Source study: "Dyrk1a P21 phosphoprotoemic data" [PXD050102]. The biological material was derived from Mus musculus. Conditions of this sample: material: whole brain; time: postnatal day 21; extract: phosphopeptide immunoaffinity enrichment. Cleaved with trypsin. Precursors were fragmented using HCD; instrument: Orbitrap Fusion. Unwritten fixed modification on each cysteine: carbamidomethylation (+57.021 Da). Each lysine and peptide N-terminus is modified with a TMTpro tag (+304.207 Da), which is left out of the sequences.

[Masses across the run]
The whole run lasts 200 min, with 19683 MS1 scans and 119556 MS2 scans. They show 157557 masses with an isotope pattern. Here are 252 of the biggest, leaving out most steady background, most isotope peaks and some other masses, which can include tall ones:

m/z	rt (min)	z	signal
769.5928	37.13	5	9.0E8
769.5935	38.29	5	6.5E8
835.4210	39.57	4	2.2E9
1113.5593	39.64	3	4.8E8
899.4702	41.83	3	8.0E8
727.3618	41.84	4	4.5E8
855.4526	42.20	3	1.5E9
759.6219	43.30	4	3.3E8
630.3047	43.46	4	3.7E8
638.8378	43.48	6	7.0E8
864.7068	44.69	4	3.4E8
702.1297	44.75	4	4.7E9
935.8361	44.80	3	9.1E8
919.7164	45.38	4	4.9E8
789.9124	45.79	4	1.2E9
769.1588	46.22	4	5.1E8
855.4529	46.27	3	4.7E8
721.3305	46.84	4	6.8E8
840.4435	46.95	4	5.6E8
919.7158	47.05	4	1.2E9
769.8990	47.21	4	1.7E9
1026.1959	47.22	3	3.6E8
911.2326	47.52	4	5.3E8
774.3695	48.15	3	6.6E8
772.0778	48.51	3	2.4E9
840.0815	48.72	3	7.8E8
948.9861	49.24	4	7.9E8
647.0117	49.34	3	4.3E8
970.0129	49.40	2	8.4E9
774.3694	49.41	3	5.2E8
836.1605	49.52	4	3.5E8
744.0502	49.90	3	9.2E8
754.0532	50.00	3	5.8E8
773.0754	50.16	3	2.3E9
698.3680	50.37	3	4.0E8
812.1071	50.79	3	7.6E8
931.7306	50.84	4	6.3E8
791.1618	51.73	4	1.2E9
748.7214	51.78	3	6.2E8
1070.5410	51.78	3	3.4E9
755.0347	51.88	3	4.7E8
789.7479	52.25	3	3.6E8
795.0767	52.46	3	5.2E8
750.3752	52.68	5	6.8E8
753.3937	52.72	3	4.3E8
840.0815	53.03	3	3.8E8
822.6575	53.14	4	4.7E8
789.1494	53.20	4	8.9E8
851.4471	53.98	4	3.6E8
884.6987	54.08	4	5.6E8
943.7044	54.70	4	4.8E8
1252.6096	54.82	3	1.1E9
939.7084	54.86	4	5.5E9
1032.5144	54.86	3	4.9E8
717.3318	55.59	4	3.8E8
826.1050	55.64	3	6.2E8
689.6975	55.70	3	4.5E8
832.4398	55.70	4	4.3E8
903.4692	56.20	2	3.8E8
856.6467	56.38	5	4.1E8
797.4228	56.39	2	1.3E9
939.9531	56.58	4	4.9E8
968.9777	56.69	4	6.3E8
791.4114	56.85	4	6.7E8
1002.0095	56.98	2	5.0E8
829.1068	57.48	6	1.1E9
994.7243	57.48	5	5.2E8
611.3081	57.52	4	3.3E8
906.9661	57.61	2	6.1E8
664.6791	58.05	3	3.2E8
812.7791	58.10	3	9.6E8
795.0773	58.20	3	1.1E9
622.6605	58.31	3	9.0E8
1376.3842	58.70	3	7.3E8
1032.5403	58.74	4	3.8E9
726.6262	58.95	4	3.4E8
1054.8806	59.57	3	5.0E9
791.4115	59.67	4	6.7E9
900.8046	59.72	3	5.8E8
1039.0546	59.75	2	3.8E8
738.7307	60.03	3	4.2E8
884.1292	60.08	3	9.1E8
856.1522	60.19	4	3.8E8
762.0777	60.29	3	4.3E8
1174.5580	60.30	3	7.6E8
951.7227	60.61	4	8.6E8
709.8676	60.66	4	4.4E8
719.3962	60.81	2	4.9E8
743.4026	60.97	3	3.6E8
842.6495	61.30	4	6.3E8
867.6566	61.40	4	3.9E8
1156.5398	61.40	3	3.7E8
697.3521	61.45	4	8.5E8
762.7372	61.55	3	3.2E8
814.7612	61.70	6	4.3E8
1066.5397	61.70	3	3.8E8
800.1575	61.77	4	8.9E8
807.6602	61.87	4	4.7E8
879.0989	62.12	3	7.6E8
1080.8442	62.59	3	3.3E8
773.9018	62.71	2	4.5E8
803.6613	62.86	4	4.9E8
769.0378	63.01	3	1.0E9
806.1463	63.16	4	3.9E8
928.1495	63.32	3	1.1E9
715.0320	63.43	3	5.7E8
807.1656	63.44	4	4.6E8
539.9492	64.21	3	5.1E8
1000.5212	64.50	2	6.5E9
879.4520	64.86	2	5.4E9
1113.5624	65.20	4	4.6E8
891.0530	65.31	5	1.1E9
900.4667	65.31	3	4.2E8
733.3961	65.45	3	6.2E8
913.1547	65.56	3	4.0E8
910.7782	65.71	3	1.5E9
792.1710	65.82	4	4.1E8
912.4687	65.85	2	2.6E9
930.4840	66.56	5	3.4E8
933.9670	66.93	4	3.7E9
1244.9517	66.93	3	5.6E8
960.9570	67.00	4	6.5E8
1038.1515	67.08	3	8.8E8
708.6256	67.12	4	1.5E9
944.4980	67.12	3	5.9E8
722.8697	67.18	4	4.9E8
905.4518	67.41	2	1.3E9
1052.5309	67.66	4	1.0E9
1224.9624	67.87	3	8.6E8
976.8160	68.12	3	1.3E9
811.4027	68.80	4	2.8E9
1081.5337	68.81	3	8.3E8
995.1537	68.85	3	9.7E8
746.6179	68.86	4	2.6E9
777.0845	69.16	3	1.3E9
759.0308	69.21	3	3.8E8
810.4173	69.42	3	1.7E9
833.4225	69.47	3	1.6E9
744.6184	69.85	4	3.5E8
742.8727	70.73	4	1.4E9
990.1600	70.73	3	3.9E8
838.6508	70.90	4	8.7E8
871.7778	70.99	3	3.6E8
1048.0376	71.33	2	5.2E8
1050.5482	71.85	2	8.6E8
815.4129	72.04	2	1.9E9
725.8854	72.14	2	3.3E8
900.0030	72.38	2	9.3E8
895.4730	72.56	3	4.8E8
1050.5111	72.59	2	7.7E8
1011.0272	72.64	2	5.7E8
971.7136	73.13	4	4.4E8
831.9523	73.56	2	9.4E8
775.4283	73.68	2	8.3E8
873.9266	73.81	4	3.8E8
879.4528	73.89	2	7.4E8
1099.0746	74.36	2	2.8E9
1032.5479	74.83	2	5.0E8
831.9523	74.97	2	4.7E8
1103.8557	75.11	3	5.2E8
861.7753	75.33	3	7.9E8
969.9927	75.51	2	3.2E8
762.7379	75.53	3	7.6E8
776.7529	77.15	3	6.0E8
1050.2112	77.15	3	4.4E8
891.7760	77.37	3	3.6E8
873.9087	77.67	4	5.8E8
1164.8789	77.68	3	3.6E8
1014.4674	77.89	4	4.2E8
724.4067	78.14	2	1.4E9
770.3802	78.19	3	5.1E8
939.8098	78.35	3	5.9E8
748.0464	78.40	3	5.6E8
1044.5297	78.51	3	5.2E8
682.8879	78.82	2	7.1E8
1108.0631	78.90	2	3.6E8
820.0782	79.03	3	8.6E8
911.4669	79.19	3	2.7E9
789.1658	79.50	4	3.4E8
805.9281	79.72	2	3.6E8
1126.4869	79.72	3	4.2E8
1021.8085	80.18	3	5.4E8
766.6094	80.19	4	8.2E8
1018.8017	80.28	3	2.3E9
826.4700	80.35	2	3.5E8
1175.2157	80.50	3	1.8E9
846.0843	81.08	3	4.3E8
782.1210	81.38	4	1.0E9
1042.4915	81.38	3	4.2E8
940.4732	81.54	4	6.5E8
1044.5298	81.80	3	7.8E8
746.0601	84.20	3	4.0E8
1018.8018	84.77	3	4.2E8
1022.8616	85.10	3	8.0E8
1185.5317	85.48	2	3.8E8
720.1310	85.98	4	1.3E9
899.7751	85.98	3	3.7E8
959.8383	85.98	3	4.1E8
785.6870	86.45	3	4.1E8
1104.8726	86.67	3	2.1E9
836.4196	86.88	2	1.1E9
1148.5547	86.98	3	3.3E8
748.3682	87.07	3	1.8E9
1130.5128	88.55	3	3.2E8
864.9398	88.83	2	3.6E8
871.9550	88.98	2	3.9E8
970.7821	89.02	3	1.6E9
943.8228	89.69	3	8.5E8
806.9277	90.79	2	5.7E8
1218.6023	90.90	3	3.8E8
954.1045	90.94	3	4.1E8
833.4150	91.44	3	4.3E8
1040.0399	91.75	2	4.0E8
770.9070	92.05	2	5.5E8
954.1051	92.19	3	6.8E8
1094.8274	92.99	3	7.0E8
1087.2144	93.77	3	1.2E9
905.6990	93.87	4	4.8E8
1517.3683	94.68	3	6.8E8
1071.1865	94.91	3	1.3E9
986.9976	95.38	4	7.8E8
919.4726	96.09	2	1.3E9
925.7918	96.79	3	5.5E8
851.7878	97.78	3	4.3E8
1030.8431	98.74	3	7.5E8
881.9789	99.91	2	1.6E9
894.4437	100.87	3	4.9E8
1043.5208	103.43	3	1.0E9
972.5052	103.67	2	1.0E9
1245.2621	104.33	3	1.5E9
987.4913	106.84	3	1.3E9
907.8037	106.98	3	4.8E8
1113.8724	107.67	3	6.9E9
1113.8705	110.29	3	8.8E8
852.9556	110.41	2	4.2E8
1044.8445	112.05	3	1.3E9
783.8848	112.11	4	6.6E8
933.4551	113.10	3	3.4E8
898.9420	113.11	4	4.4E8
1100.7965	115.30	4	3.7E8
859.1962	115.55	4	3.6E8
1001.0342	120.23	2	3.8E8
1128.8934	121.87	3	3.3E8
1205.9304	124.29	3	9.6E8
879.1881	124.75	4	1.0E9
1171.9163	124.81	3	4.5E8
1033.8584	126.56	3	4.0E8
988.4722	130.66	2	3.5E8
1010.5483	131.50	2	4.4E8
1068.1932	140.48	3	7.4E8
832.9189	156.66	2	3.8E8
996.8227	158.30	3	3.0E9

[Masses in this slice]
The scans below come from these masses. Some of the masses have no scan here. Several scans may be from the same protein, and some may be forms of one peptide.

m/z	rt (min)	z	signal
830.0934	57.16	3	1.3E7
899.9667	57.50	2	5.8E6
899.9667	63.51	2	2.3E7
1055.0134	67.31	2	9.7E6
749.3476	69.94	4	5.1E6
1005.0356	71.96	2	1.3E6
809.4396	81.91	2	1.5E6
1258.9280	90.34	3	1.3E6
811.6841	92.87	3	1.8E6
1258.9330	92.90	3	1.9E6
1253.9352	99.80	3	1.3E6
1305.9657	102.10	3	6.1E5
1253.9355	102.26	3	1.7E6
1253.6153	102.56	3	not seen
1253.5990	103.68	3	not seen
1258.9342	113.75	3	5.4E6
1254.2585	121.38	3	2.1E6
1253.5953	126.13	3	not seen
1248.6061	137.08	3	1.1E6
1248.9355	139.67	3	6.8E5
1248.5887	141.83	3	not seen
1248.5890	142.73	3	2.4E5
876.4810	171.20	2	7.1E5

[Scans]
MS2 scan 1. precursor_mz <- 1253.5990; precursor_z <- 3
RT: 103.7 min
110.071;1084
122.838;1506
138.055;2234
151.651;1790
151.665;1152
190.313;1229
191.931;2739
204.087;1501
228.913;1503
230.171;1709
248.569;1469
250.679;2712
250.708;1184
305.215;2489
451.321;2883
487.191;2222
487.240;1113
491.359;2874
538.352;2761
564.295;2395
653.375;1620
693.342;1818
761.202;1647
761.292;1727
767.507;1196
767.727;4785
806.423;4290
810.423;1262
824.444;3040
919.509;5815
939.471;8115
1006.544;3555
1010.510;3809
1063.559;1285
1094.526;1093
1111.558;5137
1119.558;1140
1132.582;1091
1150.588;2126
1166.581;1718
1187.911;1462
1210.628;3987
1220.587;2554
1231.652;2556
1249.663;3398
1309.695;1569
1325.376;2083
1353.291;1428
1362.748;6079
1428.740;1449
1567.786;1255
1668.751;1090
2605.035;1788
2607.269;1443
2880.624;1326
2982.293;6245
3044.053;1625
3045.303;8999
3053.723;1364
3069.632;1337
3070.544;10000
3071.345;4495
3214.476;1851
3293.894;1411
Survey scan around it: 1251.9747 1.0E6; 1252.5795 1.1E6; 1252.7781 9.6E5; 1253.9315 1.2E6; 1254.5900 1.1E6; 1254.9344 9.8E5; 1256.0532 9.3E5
Leading candidate: GSDELLSGSVLSSPNSNM(+15.99)SGMVVT(+79.97)ANGNDSK 35%; GSDELLSGSVLSS(+79.97)PNSNM(+15.99)SGMVVTANGNDSK 35%; GSDELLSGSVLSSPNSNM(+15.99)S(+79.97)GMVVTANGNDSK 10%; GSDELLSGSVLSSPNS(+79.97)NM(+15.99)SGMVVTANGNDSK 5%; none of these 15%
The doubt is over which residue is modified.
Peak identities (first sequence): y1 451.321 | y2 538.352 | y3 653.375 | y5 824.444 | b3 564.295 | b4 693.342 | b5 806.423 | b6 919.509 | b7 1006.544 | b8 1063.559 | b9 1150.588 | b10 1249.663 | b11 1362.748 | b9-H2O 1132.582 | b10-H2O 1231.652 | intact tag 305.215

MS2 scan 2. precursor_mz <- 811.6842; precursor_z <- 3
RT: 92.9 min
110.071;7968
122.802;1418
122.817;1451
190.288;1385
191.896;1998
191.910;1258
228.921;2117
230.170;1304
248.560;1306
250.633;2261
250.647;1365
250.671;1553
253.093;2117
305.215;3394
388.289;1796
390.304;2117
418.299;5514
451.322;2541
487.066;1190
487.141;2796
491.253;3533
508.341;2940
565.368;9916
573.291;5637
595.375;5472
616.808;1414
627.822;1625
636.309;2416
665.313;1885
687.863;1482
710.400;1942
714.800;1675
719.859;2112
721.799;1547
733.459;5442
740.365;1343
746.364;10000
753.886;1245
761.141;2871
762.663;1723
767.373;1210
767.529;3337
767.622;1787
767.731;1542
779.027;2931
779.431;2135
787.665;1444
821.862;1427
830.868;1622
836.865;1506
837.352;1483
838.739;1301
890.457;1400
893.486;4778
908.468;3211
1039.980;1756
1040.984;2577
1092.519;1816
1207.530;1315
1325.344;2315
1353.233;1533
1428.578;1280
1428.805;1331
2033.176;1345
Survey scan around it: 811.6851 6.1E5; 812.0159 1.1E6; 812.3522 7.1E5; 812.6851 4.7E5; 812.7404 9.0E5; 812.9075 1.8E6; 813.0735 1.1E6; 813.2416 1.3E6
Leading candidate: LFPACHDS(+79.97)DES(+79.97)DSGK 99%
Peak identities: y1 451.322 | y2 508.341 | y3 595.375 | y4 710.400 | b1 418.299 | b2 565.368 | b4 733.459 | b5 893.486 | b7²⁺ 573.291 | y5-H3PO4 779.431 | y6-H3PO4 908.468 | y10-H3PO4²⁺ 721.799 | b9-H3PO4²⁺ 665.313 | a1 390.304 | p-H3PO4³⁺ 779.027 | internal HD 253.093 | imm(H) 110.071 | intact tag 305.215

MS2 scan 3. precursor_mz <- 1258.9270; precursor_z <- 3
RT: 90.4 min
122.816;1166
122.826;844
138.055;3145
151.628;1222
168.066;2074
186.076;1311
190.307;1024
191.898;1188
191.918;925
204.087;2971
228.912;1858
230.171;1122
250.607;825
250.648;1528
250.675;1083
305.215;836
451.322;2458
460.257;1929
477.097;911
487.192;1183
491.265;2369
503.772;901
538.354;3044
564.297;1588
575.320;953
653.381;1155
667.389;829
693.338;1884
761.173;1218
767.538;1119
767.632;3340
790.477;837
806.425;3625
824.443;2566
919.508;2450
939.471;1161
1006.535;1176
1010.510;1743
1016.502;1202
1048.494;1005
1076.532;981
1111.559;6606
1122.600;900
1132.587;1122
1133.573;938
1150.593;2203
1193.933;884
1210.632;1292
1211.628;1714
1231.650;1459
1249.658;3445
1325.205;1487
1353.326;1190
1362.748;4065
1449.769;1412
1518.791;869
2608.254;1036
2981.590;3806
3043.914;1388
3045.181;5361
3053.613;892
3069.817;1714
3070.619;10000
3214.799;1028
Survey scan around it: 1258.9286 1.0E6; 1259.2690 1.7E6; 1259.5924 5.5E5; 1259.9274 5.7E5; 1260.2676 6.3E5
Leading candidate: GSDELLSGSVLSSPNSNM(+15.99)SGM(+15.99)VVT(+79.97)ANGNDSK 30%; GSDELLSGSVLSS(+79.97)PNSNM(+15.99)SGM(+15.99)VVTANGNDSK 30%; GSDELLSGSVLSSPNSNM(+15.99)S(+79.97)GM(+15.99)VVTANGNDSK 10%; GSDELLSGSVLSSPNS(+79.97)NM(+15.99)SGM(+15.99)VVTANGNDSK 10%
The doubt is over which residue is modified.
Peak identities (first sequence): y1 451.322 | y2 538.354 | y3 653.381 | y5 824.443 | b3 564.297 | b4 693.338 | b5 806.425 | b6 919.508 | b7 1006.535 | b9 1150.593 | b10 1249.658 | b11 1362.748 | b12 1449.769 | b9-H2O 1132.587 | b10-H2O 1231.650 | b13-H2O 1518.791 | a9 1122.600 | intact tag 305.215

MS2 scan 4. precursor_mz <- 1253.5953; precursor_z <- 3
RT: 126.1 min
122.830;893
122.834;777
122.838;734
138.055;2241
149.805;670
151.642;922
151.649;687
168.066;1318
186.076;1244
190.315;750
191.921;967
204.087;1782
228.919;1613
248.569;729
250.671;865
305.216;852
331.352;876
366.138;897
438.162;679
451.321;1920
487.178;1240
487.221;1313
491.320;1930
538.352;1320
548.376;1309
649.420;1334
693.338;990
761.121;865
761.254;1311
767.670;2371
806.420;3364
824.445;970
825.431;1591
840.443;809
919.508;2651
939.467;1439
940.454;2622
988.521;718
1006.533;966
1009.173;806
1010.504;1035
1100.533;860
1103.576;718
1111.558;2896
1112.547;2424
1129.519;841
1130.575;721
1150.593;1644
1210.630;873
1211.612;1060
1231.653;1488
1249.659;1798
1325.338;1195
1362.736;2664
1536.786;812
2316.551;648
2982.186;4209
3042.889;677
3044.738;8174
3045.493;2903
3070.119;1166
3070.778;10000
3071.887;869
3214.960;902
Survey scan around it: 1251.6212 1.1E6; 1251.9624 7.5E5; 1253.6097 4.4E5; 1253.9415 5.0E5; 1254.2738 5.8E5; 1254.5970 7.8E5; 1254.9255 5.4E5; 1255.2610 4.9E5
Leading candidate: GSDELLSGSVLSSPNSNMSGM(+15.99)VVT(+79.97)ANGNDSK 45%; GSDELLSGSVLSSPNSNM(+15.99)SGMVVT(+79.97)ANGNDSK 15%; GSDELLSGSVLSS(+79.97)PNSNMSGM(+15.99)VVTANGNDSK 10%; GSDELLSGSVLSSPNSNMS(+79.97)GM(+15.99)VVTANGNDSK 10%; none of these 20%
The doubt is over which residue is modified.
Peak identities (first sequence): y1 451.321 | y2 538.352 | y5 824.445 | b4 693.338 | b5 806.420 | b6 919.508 | b7 1006.533 | b9 1150.593 | b10 1249.659 | b11 1362.736 | b7-H2O 988.521 | b10-H2O 1231.653 | intact tag 305.216

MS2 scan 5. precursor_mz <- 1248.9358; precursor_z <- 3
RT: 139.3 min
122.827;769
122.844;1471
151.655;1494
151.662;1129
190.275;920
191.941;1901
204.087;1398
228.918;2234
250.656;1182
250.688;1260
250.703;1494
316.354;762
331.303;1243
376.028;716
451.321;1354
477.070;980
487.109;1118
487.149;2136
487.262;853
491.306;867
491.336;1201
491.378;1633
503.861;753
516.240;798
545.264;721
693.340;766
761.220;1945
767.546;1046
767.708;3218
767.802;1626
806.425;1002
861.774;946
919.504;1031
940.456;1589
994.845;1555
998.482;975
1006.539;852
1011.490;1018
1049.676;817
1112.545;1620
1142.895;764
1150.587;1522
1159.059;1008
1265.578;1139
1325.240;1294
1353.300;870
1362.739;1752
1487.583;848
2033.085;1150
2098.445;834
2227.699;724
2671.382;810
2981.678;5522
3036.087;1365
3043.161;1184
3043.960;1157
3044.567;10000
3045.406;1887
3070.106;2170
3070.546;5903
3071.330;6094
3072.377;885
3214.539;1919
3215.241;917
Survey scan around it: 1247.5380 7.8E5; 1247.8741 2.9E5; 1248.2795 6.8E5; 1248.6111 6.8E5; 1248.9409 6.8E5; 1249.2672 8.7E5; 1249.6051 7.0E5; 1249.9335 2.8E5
Leading candidate: GSDELLSGSVLSSPNSNMSGMVVTANGNDS(+79.97)K via the M+2 peak 30%; GSDELLSGSVLSSPNSNMSGMVVT(+79.97)ANGNDSK via the M+2 peak 10%; GSDELLSGSVLSSPNSNMSGMVVT(+79.97)AN(+0.98)GNDSK via the M+1 peak 10%; GSDELLSGSVLSS(+79.97)PNSNMSGMVVTANGNDSK via the M+2 peak 5%; none of these 45%
Peak identities (first sequence): y1 451.321 | b4 693.340 | b5 806.425 | b6 919.504 | b7 1006.539 | b9 1150.587 | b11 1362.739

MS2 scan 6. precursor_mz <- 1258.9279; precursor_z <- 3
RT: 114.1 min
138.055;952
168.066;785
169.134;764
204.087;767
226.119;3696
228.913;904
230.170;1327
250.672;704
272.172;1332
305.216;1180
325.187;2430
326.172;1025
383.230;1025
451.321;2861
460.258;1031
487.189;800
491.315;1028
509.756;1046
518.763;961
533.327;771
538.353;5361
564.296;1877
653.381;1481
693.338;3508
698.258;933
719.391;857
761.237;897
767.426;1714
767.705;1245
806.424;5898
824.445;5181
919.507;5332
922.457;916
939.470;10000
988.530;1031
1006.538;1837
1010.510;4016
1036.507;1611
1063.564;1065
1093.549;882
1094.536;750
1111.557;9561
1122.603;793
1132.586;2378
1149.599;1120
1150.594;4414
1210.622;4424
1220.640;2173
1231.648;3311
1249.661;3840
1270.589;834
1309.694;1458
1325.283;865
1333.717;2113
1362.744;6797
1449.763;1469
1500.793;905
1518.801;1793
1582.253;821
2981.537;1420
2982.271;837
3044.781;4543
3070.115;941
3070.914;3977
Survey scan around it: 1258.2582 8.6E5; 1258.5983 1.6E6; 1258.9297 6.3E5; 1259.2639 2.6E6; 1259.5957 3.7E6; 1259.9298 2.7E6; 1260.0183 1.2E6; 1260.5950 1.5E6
Leading candidate: GSDELLSGSVLSSPNSNM(+15.99)SGM(+15.99)VVT(+79.97)ANGNDSK 40%; GSDELLSGSVLSS(+79.97)PNSNM(+15.99)SGM(+15.99)VVTANGNDSK 35%; GSDELLSGSVLSSPNSNM(+15.99)S(+79.97)GM(+15.99)VVTANGNDSK 10%; GSDELLSGSVLSSPNS(+79.97)NM(+15.99)SGM(+15.99)VVTANGNDSK 10%
The doubt is over which residue is modified.
Peak identities (first sequence): y1 451.321 | y2 538.353 | y3 653.381 | y4 767.426 | y5 824.445 | b3 564.296 | b4 693.338 | b5 806.424 | b6 919.507 | b7 1006.538 | b8 1063.564 | b9 1150.594 | b10 1249.661 | b11 1362.744 | b7-H2O 988.530 | b9-H2O 1132.586 | b10-H2O 1231.648 | b13-H2O 1518.801 | a9 1122.603 | intact tag 305.216

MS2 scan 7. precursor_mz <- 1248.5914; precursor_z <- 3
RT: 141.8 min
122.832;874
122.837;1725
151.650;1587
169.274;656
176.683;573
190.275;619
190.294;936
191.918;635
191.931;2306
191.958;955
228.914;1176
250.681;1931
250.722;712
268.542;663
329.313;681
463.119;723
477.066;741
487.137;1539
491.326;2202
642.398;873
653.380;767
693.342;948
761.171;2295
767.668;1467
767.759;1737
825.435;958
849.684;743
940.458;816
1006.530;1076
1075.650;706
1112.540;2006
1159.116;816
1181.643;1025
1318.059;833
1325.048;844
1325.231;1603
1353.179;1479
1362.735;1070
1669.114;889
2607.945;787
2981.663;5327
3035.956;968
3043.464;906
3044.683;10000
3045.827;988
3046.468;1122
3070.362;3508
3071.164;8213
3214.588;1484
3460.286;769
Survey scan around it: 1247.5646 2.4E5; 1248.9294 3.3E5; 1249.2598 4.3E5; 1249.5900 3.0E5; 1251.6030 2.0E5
Leading candidate: GSDELLSGSVLSSPNSNMSGMVVT(+79.97)ANGN(+0.98)DSK 45%; GSDELLSGSVLSSPNSNMSGMVVT(+79.97)AN(+0.98)GNDSK 10%; none of these 45%
Peak identities (first sequence): y3 653.380 | y5 825.435 | b4 693.342 | b7 1006.530 | b11 1362.735

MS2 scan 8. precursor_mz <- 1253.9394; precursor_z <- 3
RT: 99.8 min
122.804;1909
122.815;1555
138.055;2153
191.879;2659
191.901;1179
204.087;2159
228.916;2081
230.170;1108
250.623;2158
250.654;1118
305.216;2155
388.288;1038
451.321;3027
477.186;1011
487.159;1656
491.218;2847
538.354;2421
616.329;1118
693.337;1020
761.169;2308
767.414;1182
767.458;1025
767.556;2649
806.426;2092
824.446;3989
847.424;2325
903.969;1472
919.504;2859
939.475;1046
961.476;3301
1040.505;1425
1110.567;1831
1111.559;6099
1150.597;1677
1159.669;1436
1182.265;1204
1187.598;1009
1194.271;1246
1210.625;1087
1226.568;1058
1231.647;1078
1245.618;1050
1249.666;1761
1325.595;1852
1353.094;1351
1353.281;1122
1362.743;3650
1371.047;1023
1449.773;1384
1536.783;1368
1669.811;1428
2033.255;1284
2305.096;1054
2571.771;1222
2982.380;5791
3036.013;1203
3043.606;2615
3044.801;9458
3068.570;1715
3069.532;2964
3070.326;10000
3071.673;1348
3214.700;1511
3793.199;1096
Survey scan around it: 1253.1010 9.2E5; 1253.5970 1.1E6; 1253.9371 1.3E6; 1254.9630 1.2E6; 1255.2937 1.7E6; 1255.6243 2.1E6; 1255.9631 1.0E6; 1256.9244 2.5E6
Leading candidate: GSDELLSGSVLSSPNSNMS(+79.97)GM(+15.99)VVTAN(+0.98)GNDSK 90%
Peak identities: y1 451.321 | y2 538.354 | y4 767.414 | y5 824.446 | y6 939.475 | y8 1111.559 | y9 1210.625 | b4 693.337 | b5 806.426 | b6 919.504 | b9 1150.597 | b10 1249.666 | b11 1362.743 | b12 1449.773 | b10-H2O 1231.647 | intact tag 305.216

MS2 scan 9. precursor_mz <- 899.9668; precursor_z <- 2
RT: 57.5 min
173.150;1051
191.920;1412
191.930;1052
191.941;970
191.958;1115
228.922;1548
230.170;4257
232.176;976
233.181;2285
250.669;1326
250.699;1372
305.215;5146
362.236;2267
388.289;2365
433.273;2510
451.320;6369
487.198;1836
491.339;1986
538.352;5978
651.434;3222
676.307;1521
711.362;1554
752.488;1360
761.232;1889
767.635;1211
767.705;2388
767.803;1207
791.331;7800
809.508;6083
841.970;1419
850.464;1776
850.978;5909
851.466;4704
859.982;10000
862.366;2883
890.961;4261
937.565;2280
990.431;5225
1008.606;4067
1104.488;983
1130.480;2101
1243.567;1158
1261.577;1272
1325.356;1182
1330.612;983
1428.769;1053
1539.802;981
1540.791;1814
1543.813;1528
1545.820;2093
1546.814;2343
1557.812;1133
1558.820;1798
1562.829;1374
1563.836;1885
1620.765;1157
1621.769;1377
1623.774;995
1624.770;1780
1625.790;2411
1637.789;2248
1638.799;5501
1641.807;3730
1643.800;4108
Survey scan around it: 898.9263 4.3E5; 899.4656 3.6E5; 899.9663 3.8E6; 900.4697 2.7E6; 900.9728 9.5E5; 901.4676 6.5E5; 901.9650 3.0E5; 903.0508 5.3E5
Leading candidate: GAY(+79.97)DAQGTLSK 99%
Peak identities: y1 451.320 | y2 538.352 | y3 651.434 | y4 752.488 | y5 809.508 | y6 937.565 | y7 1008.606 | b1 362.236 | b2 433.273 | b3 676.307 | b4 791.331 | b5 862.366 | b6 990.431 | b9 1261.577 | b8-H2O 1130.480 | b9-H2O 1243.567 | b10-H2O 1330.612 | p-H3PO4²⁺ 850.978 | p-H2O²⁺ 890.961 | intact tag 305.215

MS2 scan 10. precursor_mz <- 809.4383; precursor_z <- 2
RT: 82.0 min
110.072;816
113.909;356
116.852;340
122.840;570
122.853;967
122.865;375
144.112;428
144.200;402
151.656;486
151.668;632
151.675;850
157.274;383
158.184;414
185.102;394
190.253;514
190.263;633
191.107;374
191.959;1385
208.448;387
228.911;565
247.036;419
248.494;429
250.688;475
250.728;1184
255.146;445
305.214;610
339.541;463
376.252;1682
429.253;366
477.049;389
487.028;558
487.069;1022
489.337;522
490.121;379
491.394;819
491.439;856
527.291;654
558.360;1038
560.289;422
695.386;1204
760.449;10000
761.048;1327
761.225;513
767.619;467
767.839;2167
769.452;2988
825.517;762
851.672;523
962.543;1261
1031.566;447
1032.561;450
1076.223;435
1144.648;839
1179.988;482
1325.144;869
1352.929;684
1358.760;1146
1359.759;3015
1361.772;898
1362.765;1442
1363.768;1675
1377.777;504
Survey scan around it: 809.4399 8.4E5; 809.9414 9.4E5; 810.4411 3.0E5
Leading candidate: AIS(+79.97)GPLPAPASPR 90%
Peak identities: y5 527.291 | y7 695.386 | y10 962.543 | b1 376.252 | b2 489.337 | y2-NH3 255.146 | y11-H3PO4 1031.566 | y12-H3PO4 1144.648 | b3-H3PO4 558.360 | b6-H3PO4 825.517 | p-H3PO4²⁺ 760.449 | intact tag 305.214 | y11-H3PO4 isotope 1032.561

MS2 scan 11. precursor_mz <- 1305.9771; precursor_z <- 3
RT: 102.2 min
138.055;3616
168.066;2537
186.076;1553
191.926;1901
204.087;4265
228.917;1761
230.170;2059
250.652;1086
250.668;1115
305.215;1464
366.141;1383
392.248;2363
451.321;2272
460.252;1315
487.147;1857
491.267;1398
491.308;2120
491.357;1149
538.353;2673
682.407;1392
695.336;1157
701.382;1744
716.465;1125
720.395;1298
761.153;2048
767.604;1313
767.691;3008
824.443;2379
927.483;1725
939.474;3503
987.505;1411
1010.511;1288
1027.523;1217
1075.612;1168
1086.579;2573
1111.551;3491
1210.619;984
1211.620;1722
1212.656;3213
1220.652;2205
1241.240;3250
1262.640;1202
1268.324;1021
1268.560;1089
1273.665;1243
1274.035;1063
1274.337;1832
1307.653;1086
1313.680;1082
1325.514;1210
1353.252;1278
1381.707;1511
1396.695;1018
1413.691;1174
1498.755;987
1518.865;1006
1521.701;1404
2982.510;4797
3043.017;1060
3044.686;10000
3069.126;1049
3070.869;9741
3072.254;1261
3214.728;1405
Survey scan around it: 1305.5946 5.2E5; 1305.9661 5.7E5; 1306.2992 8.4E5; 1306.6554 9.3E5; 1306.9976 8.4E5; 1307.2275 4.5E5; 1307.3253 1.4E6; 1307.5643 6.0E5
Compared with scan 8, this peptide measures about 156.11 Da heavier. Shared peaks include scan 8's y1, y2, y5, y6, y8 and y9. Shifted by that mass: scan 8's b6 to 1075.612 (b7 here), b11 to 1518.865 (b12 here).
Leading candidate: RGSDELLSGSVLS(+79.97)SPNSNM(+15.99)SGMVVTAN(+0.98)GNDSK 90%
Peak identities: y1 451.321 | y2 538.353 | y5 824.443 | y6 939.474 | y7 1010.511 | y8 1111.551 | y9 1210.619 | b4 720.395 | b7 1075.612 | b12 1518.865 | b2-H2O²⁺ 250.668 | intact tag 305.215

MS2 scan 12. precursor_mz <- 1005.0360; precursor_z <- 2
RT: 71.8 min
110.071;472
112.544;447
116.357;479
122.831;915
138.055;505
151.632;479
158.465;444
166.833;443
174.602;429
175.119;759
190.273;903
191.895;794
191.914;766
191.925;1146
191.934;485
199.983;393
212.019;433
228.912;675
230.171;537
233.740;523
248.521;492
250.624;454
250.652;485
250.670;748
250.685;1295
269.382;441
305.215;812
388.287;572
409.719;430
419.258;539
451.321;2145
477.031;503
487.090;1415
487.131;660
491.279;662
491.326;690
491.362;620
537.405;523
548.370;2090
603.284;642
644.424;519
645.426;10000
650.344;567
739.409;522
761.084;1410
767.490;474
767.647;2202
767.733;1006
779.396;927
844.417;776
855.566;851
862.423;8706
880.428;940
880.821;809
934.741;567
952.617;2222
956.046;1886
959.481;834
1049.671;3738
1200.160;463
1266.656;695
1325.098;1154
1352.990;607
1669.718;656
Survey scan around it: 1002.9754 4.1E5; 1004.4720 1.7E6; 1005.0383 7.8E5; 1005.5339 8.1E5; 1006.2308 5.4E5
Leading candidate: NSGSET(+79.97)PPPLPPK 99%
Peak identities: y1 451.321 | y2 548.370 | y3 645.426 | y5 855.566 | y6 952.617 | y7 1049.671 | b1 419.258 | b4 650.344 | b6-H3PO4 862.423 | b7-H3PO4 959.481 | p-H3PO4²⁺ 956.046 | intact tag 305.215

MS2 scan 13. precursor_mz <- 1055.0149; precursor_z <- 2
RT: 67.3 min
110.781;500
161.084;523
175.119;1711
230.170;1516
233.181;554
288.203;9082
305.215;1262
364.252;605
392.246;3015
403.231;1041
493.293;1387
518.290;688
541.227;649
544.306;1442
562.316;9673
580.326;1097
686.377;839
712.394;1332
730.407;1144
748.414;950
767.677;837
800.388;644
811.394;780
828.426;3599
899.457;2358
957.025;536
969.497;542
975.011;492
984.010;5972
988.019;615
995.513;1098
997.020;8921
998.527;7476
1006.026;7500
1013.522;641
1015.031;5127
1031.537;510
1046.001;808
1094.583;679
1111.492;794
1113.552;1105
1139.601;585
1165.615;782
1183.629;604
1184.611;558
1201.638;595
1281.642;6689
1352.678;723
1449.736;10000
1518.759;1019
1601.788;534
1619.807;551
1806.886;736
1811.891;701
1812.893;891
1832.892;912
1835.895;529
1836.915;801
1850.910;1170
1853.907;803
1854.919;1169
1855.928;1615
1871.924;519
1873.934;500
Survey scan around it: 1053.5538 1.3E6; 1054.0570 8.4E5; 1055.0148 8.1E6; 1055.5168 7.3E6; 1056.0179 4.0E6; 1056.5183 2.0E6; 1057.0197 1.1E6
Leading candidate: STS(+79.97)PAPADVAPAQEDLR 99%
Peak identities: y1 175.119 | y2 288.203 | y3 403.231 | y7 828.426 | y8 899.457 | y9 998.527 | y10 1113.552 | y12 1281.642 | y13 1352.678 | y14 1449.736 | b1 392.246 | b2 493.293 | b8 1111.492 | y7-NH3 811.394 | y15-H3PO4 1518.759 | y16-H3PO4 1619.807 | b3-H3PO4 562.316 | b5-H3PO4 730.407 | b8-H3PO4 1013.522 | b10-H3PO4 1183.629 | b16-H3PO4 1836.915 | a1 364.252 | p-H3PO4²⁺ 1006.026 | p-H2O²⁺ 1046.001 | internal PAQED 541.227 | intact tag 305.215

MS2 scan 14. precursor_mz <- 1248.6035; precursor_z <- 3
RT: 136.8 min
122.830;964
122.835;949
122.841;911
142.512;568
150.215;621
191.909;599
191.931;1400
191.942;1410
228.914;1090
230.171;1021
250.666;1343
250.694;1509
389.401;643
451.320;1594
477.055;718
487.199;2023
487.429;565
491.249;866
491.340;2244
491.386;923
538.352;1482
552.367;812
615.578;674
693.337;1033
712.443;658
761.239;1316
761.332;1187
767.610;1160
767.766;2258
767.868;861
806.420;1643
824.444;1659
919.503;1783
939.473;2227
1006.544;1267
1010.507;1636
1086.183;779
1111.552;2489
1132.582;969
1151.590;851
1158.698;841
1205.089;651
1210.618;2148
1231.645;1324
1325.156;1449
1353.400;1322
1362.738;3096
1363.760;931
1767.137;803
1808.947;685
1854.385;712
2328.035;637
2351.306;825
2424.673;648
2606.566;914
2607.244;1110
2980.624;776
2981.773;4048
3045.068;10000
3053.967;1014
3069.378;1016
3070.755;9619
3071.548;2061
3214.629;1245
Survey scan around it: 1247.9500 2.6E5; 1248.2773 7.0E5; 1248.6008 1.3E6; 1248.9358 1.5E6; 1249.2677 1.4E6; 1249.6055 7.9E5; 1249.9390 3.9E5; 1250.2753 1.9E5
Compared with scan 8, the neutral mass is about 16.01 Da lighter. The peaks in common include that scan's b6, b11, y1, y2, y5, y6, y8 and y9.
Leading candidate: GSDELLSGSVLS(+79.97)SPNSNMSGMVVTAN(+0.98)GNDSK 90%
Peak identities: y1 451.320 | y2 538.352 | y5 824.444 | y6 939.473 | y7 1010.507 | y8 1111.552 | y9 1210.618 | b4 693.337 | b5 806.420 | b6 919.503 | b7 1006.544 | b11 1362.738 | b9-H2O 1132.582 | b10-H2O 1231.645

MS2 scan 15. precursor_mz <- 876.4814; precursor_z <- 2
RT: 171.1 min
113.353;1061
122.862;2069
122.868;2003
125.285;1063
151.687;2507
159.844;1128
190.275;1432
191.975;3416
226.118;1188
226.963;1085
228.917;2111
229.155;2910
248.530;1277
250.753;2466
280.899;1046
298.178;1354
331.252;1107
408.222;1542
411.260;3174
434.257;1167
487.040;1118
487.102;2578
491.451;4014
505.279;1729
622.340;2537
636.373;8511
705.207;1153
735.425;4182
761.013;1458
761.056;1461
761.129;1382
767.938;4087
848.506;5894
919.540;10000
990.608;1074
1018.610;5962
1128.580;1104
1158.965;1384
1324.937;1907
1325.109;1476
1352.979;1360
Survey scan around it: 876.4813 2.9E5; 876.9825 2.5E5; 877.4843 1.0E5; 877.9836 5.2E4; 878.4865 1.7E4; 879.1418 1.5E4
Leading candidate: ETSLLAVPGALS(+79.97)PL 99%
Peak identities: y2 229.155 | b1 434.257 | b3 622.340 | b4 735.425 | b5 848.506 | b6 919.540 | b7 1018.610 | y3-H3PO4 298.178 | y4-H3PO4 411.260 | y7-H3PO4 636.373 | internal PGA 226.118

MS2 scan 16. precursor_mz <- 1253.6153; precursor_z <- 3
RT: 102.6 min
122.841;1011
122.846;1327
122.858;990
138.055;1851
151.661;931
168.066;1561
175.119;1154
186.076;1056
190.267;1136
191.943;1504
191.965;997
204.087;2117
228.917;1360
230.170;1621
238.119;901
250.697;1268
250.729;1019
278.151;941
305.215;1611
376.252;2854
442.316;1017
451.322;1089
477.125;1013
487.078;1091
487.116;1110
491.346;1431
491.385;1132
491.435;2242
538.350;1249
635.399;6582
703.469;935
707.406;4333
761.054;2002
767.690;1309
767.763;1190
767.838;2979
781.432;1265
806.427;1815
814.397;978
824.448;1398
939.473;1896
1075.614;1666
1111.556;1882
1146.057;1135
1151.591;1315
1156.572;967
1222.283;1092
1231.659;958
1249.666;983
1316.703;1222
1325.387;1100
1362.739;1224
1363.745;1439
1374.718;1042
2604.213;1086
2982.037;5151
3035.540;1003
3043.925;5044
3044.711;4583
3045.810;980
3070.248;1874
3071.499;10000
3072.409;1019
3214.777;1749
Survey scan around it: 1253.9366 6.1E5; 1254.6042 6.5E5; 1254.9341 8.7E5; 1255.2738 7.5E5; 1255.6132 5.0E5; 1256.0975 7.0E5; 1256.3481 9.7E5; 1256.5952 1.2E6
Leading candidate: GSDELLSGSVLSS(+79.97)PNSNM(+15.99)SGMVVTANGNDSK 30%; GSDELLSGSVLSSPNSNM(+15.99)SGMVVT(+79.97)ANGNDSK 10%; GSDELLSGSVLSSPNSNM(+15.99)S(+79.97)GMVVTANGNDSK 5%; GSDELLSGSVLSSPNS(+79.97)NM(+15.99)SGMVVTANGNDSK 5%; none of these 50%
The doubt is over which residue is modified.
Peak identities (first sequence): y1 451.322 | y2 538.350 | y5 824.448 | b5 806.427 | b10 1249.666 | b11 1362.739 | b10-H2O 1231.659 | intact tag 305.215 | b11 isotope 1363.745

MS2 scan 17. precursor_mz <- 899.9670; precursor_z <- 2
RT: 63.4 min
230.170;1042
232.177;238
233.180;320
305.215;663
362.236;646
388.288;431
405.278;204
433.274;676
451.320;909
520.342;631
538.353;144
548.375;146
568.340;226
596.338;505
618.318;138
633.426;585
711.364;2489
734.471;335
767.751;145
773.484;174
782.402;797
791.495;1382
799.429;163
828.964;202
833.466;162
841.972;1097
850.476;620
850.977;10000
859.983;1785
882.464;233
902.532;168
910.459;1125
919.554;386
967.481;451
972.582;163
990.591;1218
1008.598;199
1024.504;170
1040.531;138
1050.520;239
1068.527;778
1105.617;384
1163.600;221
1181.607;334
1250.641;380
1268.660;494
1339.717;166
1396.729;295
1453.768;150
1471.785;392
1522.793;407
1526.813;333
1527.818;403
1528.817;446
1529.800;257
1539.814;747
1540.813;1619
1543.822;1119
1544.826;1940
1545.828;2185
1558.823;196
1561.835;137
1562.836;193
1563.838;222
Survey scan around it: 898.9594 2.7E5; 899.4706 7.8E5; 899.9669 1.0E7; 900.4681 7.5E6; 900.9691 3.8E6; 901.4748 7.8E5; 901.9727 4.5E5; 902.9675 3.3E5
The same precursor as scan 9, but 6 min later. A modification may sit on another residue here, which would move the fragments between the two sites. Shared peaks include that scan's b1, b2 and y1.
Leading candidate: GAYDAQGTLS(+79.97)K 99%
Peak identities: y1 451.320 | y2 618.318 | b1 362.236 | b2 433.274 | b3 596.338 | b4 711.364 | b5 782.402 | b6 910.459 | b7 967.481 | b8 1068.527 | b9 1181.607 | y2-H3PO4 520.342 | y3-H3PO4 633.426 | y4-H3PO4 734.471 | y5-H3PO4 791.495 | y6-H3PO4 919.554 | y7-H3PO4 990.591 | y8-H3PO4 1105.617 | y10-H3PO4 1339.717 | b8-H2O 1050.520 | b9-H2O 1163.600 | b10-H3PO4 1250.641 | a2 405.278 | a3 568.340 | a6 882.464 | a8 1040.531 | p-H3PO4²⁺ 850.977 | intact tag 305.215

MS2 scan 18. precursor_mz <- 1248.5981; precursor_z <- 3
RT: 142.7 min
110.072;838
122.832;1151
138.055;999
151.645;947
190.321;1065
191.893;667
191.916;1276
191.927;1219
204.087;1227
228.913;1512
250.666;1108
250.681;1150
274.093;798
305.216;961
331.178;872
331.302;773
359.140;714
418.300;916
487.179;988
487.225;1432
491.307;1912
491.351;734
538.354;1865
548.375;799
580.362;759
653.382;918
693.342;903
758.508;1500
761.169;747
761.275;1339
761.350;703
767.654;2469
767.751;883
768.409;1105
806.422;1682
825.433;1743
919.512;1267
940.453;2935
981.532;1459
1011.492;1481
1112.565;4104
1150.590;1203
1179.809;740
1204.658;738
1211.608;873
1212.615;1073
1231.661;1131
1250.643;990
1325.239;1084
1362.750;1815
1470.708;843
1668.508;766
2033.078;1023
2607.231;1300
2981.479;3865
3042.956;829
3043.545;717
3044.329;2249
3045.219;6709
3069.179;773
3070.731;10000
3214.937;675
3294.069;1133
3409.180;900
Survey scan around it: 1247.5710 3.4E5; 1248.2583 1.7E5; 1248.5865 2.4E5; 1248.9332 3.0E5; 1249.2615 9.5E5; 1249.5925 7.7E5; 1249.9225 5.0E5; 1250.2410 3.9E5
Same precursor as scan 14, but 6 min later. A modification may sit on another residue here, which would move the fragments between the two sites. The peaks in common include scan 14's b4, b5, b6, b11 and y2.
Leading candidate: GSDELLSGSVLS(+79.97)SPNSNMSGMVVTANGN(+0.98)DSK 90%
Peak identities: y2 538.354 | y3 653.382 | y4 768.409 | y5 825.433 | b4 693.342 | b5 806.422 | b6 919.512 | b9 1150.590 | b11 1362.750 | b10-H2O 1231.661 | intact tag 305.216

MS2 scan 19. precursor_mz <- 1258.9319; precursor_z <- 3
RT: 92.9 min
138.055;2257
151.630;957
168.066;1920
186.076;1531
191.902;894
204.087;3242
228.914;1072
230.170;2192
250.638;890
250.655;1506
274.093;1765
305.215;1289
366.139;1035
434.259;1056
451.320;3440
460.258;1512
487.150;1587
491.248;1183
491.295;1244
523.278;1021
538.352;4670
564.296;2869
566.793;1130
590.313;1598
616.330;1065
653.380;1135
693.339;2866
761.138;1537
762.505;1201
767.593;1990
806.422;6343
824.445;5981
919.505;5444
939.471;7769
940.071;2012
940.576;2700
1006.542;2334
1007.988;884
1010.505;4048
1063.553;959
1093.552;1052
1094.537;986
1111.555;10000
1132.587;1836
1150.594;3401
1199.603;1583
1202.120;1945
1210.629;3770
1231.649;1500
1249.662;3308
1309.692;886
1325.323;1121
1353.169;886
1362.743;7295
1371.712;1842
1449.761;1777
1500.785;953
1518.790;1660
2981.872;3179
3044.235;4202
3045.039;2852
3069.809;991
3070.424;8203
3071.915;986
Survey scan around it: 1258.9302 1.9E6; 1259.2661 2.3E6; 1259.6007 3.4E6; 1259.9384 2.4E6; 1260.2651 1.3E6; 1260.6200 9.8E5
Leading candidate: GSDELLSGSVLSS(+79.97)PNSNM(+15.99)SGM(+15.99)VVTANGNDSK 40%; GSDELLSGSVLSSPNSNM(+15.99)SGM(+15.99)VVT(+79.97)ANGNDSK 30%; GSDELLSGSVLSSPNSNM(+15.99)S(+79.97)GM(+15.99)VVTANGNDSK 15%; GSDELLSGSVLSSPNS(+79.97)NM(+15.99)SGM(+15.99)VVTANGNDSK 10%
The doubt is over which residue is modified.
Peak identities (first sequence): y1 451.320 | y2 538.352 | y3 653.380 | y5 824.445 | b3 564.296 | b4 693.339 | b5 806.422 | b6 919.505 | b7 1006.542 | b8 1063.553 | b9 1150.594 | b10 1249.662 | b11 1362.743 | y8-NH3 1093.552 | b9-H2O 1132.587 | b10-H2O 1231.649 | b13-H3PO4 1518.790 | intact tag 305.215

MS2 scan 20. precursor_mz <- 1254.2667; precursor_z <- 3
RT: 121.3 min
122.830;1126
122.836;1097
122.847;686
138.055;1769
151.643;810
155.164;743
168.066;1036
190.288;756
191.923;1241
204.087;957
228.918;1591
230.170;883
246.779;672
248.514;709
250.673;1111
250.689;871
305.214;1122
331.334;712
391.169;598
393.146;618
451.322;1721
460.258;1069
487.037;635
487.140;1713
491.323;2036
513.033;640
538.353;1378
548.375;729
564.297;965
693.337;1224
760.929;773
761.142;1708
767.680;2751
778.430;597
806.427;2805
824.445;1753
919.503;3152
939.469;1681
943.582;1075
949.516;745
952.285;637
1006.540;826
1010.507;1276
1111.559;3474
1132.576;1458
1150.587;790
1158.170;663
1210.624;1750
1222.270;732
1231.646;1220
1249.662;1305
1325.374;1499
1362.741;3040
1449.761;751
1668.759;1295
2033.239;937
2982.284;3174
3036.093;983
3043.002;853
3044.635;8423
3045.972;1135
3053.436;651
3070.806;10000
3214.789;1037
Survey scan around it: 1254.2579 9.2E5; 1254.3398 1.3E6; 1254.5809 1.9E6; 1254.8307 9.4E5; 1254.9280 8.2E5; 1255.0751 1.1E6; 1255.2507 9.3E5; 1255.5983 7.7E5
Leading candidate: GSDELLSGSVLSS(+79.97)PNSNM(+15.99)SGMVVTAN(+0.98)GNDSK via the M+1 peak 90%
Peak identities: y1 451.322 | y2 538.353 | y5 824.445 | y6 939.469 | y7 1010.507 | y8 1111.559 | y9 1210.624 | b3 564.297 | b4 693.337 | b5 806.427 | b6 919.503 | b7 1006.540 | b9 1150.587 | b10 1249.662 | b11 1362.741 | b12 1449.761 | b9-H2O 1132.576 | b10-H2O 1231.646 | a5 778.430 | intact tag 305.214

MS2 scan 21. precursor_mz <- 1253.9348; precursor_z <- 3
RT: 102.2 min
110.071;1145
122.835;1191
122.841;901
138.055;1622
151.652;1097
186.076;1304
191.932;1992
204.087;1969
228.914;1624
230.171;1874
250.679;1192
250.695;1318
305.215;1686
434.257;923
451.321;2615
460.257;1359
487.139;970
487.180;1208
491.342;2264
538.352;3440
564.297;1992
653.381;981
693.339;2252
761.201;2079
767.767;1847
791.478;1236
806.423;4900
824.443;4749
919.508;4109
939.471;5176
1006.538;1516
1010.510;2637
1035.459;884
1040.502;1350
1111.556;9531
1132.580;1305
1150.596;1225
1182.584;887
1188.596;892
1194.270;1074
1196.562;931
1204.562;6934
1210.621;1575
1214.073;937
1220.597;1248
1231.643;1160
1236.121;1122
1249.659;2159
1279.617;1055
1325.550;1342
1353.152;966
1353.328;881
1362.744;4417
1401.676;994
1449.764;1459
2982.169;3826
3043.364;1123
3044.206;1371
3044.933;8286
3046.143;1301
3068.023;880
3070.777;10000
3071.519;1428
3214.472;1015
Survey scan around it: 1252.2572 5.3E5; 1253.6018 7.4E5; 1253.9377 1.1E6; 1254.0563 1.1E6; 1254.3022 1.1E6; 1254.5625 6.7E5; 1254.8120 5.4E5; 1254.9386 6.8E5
The same precursor as scan 8, but 2 min later. Recurring here: scan 8's b11, b12, y1, y2, y5, y6, y8 and y9.
Leading candidate: GSDELLSGSVLSSPNSNMS(+79.97)GM(+15.99)VVTAN(+0.98)GNDSK 90%
Peak identities: y1 451.321 | y2 538.352 | y3 653.381 | y5 824.443 | y6 939.471 | y7 1010.510 | y8 1111.556 | y9 1210.621 | b3 564.297 | b4 693.339 | b5 806.423 | b6 919.508 | b7 1006.538 | b9 1150.596 | b10 1249.659 | b11 1362.744 | b12 1449.764 | b9-H2O 1132.580 | b10-H2O 1231.643 | intact tag 305.215

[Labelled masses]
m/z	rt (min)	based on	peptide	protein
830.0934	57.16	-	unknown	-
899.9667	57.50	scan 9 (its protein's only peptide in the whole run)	GAY(+79.97)DAQGTLSK	Mbp (or a close relative) (rests on one peptide)
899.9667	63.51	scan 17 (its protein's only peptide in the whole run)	GAYDAQGTLS(+79.97)K	Mbp (or a close relative) (rests on one peptide)
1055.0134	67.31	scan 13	STS(+79.97)PAPADVAPAQEDLR	G3bp1
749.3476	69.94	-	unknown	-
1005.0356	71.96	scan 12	NSGSET(+79.97)PPPLPPK	Wipf3
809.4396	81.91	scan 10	AIS(+79.97)GPLPAPASPR	Wipf3
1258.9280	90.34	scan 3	GSDELLSGSVLSSPNSNM(+15.99)SGM(+15.99)VVT(+79.97)ANGNDSK (site uncertain)	Ptbp2
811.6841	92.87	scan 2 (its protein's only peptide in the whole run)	LFPACHDS(+79.97)DES(+79.97)DSGK	Dnmt3a (rests on one peptide)
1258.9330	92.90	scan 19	GSDELLSGSVLSS(+79.97)PNSNM(+15.99)SGM(+15.99)VVTANGNDSK (site uncertain)	Ptbp2
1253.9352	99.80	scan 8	GSDELLSGSVLSSPNSNMS(+79.97)GM(+15.99)VVTAN(+0.98)GNDSK	Ptbp2
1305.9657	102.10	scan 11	RGSDELLSGSVLS(+79.97)SPNSNM(+15.99)SGMVVTAN(+0.98)GNDSK	Ptbp2
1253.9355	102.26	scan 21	GSDELLSGSVLSSPNSNMS(+79.97)GM(+15.99)VVTAN(+0.98)GNDSK	Ptbp2
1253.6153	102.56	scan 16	GSDELLSGSVLSS(+79.97)PNSNM(+15.99)SGMVVTANGNDSK (only a guess)	Ptbp2, if the peptide is right
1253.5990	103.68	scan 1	GSDELLSGSVLSSPNSNM(+15.99)SGMVVT(+79.97)ANGNDSK (site uncertain)	Ptbp2
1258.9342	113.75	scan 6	GSDELLSGSVLSSPNSNM(+15.99)SGM(+15.99)VVT(+79.97)ANGNDSK (site uncertain)	Ptbp2
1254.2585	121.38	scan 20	GSDELLSGSVLSS(+79.97)PNSNM(+15.99)SGMVVTAN(+0.98)GNDSK via the M+1 peak	Ptbp2
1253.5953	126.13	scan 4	GSDELLSGSVLSSPNSNMSGM(+15.99)VVT(+79.97)ANGNDSK (only a guess)	Ptbp2, if the peptide is right
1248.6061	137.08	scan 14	GSDELLSGSVLS(+79.97)SPNSNMSGMVVTAN(+0.98)GNDSK	Ptbp2
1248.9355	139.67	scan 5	GSDELLSGSVLSSPNSNMSGMVVTANGNDS(+79.97)K via the M+2 peak (only a guess)	Ptbp2, if the peptide is right
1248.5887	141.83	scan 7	GSDELLSGSVLSSPNSNMSGMVVT(+79.97)ANGN(+0.98)DSK (only a guess)	Ptbp2, if the peptide is right
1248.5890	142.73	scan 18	GSDELLSGSVLS(+79.97)SPNSNMSGMVVTANGN(+0.98)DSK	Ptbp2
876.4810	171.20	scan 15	ETSLLAVPGALS(+79.97)PL	Ptbp2

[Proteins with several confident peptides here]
- Scans 1, 3, 6, 8, 11, 14, 15, 18, 19, 20 and 21: 3 peptides of Polypyrimidine tract-binding protein 2 (Ptbp2, Q91Z31). These scans cover residues 14-45 and 297-310 of its 531 residues. Scans 4, 5, 7 and 16 may belong here too.
- Scans 10 and 12: 2 peptides of WAS/WASL-interacting protein family member 3 (Wipf3, P0C7L0). These scans cover residues 151-163 and 333-345 of its 485 residues.